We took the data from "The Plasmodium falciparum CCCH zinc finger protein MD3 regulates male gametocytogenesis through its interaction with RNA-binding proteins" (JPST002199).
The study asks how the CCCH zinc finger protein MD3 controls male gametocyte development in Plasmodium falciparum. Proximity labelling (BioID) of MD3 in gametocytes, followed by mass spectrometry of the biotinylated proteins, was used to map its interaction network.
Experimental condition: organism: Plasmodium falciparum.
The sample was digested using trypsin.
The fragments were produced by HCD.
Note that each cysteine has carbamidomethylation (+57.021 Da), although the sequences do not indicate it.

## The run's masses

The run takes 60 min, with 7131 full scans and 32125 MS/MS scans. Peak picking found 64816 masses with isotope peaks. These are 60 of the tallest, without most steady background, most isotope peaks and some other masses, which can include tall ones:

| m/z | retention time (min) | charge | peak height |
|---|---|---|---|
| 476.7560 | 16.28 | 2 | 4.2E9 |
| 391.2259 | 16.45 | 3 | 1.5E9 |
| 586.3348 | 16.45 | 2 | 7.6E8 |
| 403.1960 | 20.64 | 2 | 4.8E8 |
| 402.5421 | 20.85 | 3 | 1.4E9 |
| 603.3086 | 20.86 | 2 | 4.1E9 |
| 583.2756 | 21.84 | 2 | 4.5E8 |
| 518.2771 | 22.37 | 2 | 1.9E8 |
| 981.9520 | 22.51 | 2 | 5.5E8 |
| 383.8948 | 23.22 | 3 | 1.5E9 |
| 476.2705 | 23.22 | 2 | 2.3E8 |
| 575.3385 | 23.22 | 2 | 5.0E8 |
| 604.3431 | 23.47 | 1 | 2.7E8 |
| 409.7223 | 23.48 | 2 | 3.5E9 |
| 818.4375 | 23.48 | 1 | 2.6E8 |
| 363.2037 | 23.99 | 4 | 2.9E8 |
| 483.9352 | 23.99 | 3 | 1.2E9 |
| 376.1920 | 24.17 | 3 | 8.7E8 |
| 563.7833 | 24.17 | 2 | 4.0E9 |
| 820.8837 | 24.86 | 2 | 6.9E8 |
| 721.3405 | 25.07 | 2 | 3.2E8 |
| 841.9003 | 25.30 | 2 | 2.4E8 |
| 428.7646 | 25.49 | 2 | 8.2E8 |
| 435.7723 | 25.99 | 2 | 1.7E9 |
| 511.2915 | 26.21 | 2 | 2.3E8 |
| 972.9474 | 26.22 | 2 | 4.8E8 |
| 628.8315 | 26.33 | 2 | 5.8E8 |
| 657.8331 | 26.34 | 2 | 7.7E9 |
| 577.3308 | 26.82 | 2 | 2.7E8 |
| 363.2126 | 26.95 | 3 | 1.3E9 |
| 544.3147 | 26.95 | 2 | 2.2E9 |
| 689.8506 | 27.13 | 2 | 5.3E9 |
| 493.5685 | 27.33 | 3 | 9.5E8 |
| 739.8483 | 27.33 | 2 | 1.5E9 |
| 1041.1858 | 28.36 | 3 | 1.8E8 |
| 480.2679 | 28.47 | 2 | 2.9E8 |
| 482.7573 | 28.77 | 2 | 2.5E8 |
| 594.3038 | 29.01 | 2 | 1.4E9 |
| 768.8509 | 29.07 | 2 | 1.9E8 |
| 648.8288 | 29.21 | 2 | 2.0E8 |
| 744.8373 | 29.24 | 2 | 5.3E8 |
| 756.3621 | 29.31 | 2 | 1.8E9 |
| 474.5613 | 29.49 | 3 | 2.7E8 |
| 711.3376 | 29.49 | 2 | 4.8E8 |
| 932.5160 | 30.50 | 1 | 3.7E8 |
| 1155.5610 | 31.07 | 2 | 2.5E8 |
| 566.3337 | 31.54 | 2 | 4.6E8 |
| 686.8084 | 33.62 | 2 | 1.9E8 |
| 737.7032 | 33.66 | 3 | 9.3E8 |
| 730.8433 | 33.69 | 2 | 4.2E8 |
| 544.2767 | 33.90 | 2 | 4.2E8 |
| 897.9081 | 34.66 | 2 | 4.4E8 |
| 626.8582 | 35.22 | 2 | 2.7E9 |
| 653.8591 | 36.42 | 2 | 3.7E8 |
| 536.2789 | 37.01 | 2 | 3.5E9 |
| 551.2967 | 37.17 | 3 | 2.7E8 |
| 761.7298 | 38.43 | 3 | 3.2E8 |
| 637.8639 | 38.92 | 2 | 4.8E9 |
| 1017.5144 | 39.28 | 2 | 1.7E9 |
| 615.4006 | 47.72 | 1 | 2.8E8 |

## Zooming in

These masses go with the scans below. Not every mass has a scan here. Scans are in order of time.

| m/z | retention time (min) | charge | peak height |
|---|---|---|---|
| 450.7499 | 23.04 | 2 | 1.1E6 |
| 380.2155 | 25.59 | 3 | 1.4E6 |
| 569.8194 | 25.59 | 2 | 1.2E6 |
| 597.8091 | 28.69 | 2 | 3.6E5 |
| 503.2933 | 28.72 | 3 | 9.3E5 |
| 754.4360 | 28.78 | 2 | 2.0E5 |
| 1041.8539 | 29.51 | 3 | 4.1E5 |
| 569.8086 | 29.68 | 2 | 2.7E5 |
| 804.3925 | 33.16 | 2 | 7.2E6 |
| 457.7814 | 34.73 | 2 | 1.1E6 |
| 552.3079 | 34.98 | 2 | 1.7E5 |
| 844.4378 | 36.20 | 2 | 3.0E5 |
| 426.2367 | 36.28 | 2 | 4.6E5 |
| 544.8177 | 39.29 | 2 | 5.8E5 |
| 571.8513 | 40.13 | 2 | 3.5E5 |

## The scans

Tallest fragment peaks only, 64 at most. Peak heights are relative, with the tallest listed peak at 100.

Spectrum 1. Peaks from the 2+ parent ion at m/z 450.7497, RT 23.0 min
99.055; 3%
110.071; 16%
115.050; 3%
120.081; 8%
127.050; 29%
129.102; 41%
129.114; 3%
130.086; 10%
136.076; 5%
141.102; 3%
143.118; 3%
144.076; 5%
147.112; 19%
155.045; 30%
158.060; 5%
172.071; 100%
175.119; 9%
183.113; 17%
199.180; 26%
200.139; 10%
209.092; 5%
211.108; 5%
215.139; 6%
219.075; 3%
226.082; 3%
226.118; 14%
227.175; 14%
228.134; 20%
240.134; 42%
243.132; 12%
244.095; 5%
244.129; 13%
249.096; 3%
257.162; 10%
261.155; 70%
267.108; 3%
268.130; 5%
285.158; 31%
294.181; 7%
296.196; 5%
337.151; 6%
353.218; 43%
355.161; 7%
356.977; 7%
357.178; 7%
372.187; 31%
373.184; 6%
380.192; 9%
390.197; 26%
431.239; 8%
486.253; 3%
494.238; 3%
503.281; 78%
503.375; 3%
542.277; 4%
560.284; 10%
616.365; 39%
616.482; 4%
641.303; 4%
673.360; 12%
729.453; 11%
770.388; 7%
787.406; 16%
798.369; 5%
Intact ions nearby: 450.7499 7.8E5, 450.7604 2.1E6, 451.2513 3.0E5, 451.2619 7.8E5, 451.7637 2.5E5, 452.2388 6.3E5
Annotation: {"147.112": "y1", "294.181": "y2", "431.239": "y3", "560.284": "y4", "673.360": "y5", "787.406": "y6", "228.134": "b2", "129.102": "y1-H2O", "130.086": "y1-NH3", "542.277": "y4-H2O", "770.388": "y6-NH3", "211.108": "b2-NH3", "200.139": "a2", "110.071": "immonium H", "120.081": "immonium F"}
Proposed peptides:
1) LNIEHFK - 99%

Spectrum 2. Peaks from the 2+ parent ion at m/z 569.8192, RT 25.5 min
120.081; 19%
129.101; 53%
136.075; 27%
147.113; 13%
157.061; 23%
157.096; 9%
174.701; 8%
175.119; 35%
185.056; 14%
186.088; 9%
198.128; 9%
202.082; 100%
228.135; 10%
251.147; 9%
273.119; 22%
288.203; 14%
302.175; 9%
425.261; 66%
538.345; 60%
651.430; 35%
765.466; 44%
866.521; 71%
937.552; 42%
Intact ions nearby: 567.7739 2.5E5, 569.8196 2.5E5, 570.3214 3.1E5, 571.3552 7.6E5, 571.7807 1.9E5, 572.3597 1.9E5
Annotation: {"175.119": "y1", "288.203": "y2", "425.261": "y3", "538.345": "y4", "651.430": "y5", "765.466": "y6", "866.521": "y7", "937.552": "y8", "202.082": "b2", "273.119": "b3", "185.056": "b2-NH3", "186.088": "internal-NA", "228.135": "internal-NL"}
Proposed peptides:
1) SNATNLIHIR - 99%

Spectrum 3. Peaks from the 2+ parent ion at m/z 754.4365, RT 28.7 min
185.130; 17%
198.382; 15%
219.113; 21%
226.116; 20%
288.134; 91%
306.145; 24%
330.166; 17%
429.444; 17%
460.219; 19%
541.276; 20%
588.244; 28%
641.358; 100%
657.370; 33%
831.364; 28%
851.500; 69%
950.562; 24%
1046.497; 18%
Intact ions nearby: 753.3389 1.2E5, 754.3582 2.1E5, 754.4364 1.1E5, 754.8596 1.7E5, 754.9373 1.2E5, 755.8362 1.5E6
Annotation: {"641.358": "y6", "851.500": "y8", "950.562": "y9", "185.130": "b2", "657.370": "b6", "541.276": "b5-NH3"}
Proposed peptides:
1) ALMNKVPLPPTAQK - 90%

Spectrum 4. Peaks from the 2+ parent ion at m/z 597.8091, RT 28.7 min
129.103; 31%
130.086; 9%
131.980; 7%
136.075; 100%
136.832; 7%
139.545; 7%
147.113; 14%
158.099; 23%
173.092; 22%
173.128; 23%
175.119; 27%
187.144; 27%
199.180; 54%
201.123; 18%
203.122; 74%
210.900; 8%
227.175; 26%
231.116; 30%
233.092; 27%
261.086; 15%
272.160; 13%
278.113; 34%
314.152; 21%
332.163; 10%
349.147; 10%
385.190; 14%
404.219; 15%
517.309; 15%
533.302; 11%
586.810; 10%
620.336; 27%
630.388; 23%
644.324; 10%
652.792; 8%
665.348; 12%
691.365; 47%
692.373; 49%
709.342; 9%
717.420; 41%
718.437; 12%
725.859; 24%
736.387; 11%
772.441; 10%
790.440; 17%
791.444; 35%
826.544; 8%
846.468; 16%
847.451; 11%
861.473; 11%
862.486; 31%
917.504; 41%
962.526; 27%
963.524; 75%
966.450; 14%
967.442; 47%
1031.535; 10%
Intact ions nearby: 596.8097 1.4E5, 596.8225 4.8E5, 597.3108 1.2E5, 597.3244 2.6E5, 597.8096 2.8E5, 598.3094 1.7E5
Annotation: {"175.119": "y1", "404.219": "y3", "517.309": "y4", "630.388": "y5", "717.420": "y6", "846.468": "y7", "917.504": "y8", "1031.535": "y9", "278.113": "b2", "349.147": "b3", "261.086": "b2-NH3", "136.075": "immonium Y"}
Proposed peptides:
1) YNAESLLTQR - 99%
Probably mixed in: MVTAVASALSSR, 2+, precursor 596.82. Ions: b2 231.116, b3 332.163, y5 533.302, y6 620.336, y7 691.365, y8 790.440, y9 861.473, y10 962.526

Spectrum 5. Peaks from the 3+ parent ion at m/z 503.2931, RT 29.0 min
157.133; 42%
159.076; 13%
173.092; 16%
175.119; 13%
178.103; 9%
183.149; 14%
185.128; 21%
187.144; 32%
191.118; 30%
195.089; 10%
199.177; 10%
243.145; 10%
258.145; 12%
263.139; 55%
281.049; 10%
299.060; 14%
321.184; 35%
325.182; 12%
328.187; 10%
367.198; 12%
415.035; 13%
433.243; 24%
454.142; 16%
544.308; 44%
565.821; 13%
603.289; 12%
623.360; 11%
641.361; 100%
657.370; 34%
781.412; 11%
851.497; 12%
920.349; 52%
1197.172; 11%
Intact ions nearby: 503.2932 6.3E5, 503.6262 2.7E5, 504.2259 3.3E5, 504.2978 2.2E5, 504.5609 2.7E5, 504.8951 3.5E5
The same neutral mass as scan 3, in a different charge state and at about the same time. Recurring here: scan 3's b2, b6, y6 and y8.
Annotation: {"544.308": "y5", "641.361": "y6", "321.184": "y6++", "851.497": "y8", "185.128": "b2", "657.370": "b6", "258.145": "y2-NH3", "157.133": "a2", "173.092": "internal-TA", "243.145": "internal-NK", "367.198": "internal-PPTA"}
Proposed peptides:
1) ALMNKVPLPPTAQK - 90%

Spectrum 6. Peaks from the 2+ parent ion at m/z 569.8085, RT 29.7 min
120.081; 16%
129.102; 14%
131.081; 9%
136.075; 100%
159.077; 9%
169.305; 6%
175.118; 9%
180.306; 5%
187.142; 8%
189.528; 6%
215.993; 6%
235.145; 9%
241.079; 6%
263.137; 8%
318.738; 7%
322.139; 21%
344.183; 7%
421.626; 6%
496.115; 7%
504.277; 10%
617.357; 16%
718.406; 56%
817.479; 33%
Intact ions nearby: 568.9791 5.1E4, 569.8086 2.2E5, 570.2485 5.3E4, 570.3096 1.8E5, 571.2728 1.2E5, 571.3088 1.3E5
Annotation: {"175.118": "y1", "504.277": "y4", "617.357": "y5", "718.406": "y6", "817.479": "y7", "159.077": "b2", "322.139": "b3", "131.081": "a2", "235.145": "internal-YV-CO", "263.137": "internal-YV", "344.183": "internal-TIE", "136.075": "immonium Y"}
Proposed peptides:
1) TGYVTIEISR - 99%

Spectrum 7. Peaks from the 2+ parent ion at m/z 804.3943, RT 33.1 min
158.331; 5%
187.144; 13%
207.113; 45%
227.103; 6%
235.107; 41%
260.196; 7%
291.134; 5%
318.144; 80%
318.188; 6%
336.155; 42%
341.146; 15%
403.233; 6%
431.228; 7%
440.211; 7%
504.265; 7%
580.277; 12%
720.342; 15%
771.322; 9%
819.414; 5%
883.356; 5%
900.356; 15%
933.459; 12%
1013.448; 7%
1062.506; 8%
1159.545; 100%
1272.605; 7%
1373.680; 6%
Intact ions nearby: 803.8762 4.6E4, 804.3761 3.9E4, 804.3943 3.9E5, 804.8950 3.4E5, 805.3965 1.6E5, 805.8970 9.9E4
Annotation: {"260.196": "y2", "504.265": "y4", "720.342": "y6", "819.414": "y7", "933.459": "y8", "1062.506": "y9", "1159.545": "y10", "580.277": "y10++", "1373.680": "y12", "235.107": "b2", "336.155": "b3", "318.144": "b3-H2O", "431.228": "b4-H2O", "207.113": "a2", "227.103": "internal-PE", "341.146": "internal-PEN", "440.211": "internal-PENV"}
Proposed peptides:
1) SFTLPENVSEDEIK - 99%

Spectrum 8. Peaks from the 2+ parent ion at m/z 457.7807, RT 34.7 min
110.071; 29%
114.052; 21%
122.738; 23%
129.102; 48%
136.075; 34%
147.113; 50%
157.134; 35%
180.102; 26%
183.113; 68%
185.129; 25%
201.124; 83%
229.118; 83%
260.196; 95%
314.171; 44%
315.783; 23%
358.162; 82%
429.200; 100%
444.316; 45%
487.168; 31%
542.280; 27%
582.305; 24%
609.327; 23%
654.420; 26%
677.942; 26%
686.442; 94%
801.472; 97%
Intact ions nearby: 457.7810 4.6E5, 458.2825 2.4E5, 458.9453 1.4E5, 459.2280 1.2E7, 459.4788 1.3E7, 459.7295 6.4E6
Annotation: {"147.113": "y1", "260.196": "y2", "444.316": "y4", "686.442": "y6", "801.472": "y7", "229.118": "b2", "358.162": "b3", "542.280": "b5", "129.102": "y1-H2O", "201.124": "a2", "157.134": "internal-LA-CO", "185.129": "internal-LA", "314.171": "internal-ELA", "429.200": "internal-DELA"}
Proposed peptides:
1) LDELAILK - 99%

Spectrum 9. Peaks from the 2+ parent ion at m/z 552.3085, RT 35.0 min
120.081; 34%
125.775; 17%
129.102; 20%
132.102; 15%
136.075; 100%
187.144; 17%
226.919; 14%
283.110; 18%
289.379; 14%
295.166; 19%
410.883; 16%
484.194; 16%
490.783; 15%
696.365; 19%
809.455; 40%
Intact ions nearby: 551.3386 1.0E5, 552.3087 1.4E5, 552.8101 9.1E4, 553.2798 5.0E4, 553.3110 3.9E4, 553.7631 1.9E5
Annotation: {"132.102": "y1", "295.166": "y2", "696.365": "b7", "809.455": "b8", "136.075": "immonium Y"}
Proposed peptides:
1) KGNIPEGLYL - 90%

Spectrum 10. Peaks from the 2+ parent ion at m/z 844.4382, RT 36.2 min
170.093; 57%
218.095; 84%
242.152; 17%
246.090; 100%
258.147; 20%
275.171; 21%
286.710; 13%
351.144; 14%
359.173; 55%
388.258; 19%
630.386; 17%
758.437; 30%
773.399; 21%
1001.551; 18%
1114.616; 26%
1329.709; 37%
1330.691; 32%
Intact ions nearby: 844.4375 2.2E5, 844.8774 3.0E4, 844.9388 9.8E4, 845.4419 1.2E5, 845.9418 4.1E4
Annotation: {"275.171": "y2", "388.258": "y3", "630.386": "y5", "758.437": "y6", "1114.616": "y9", "1329.709": "y11", "246.090": "b2", "359.173": "b3", "258.147": "y2-NH3", "218.095": "a2", "242.152": "internal-IQ"}
Proposed peptides:
1) NMISQNEIQEIIQK - 99%

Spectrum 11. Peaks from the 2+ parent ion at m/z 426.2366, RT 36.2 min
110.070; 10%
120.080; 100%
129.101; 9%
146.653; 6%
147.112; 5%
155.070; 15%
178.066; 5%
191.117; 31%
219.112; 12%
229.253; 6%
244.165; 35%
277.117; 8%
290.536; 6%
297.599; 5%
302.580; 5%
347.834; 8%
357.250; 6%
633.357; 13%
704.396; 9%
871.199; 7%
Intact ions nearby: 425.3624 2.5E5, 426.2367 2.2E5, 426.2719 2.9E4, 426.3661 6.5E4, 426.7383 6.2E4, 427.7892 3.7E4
Annotation: {"147.112": "y1", "244.165": "y2", "357.250": "y3", "633.357": "y5", "704.396": "y6", "219.112": "b2", "129.101": "y1-H2O", "191.117": "a2", "277.117": "internal-FE", "120.080": "immonium F"}
Proposed peptides:
1) FAFELPK - 99%

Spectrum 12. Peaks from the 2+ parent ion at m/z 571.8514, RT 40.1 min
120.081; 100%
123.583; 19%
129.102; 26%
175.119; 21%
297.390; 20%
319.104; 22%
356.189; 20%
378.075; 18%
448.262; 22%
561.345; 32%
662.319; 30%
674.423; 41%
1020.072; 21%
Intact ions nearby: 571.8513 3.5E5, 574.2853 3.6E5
Annotation: {"448.262": "y4", "561.345": "y5", "674.423": "y6", "356.189": "b3", "129.102": "y1-H2O"}
Proposed peptides:
1) LNQILIGMLK - 90%

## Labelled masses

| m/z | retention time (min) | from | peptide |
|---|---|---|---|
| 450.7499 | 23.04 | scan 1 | LNIEHFK |
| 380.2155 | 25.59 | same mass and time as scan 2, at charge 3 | SNATNLIHIR |
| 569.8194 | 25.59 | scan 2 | SNATNLIHIR |
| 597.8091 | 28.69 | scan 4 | YNAESLLTQR |
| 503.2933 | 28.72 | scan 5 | ALMNKVPLPPTAQK |
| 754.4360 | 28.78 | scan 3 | ALMNKVPLPPTAQK |
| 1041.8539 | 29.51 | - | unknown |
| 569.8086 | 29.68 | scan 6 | TGYVTIEISR |
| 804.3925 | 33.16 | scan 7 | SFTLPENVSEDEIK |
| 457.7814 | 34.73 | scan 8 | LDELAILK |
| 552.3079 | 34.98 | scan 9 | KGNIPEGLYL |
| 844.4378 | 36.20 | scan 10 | NMISQNEIQEIIQK |
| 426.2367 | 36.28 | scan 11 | FAFELPK |
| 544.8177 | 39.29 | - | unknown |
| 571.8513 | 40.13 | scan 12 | LNQILIGMLK |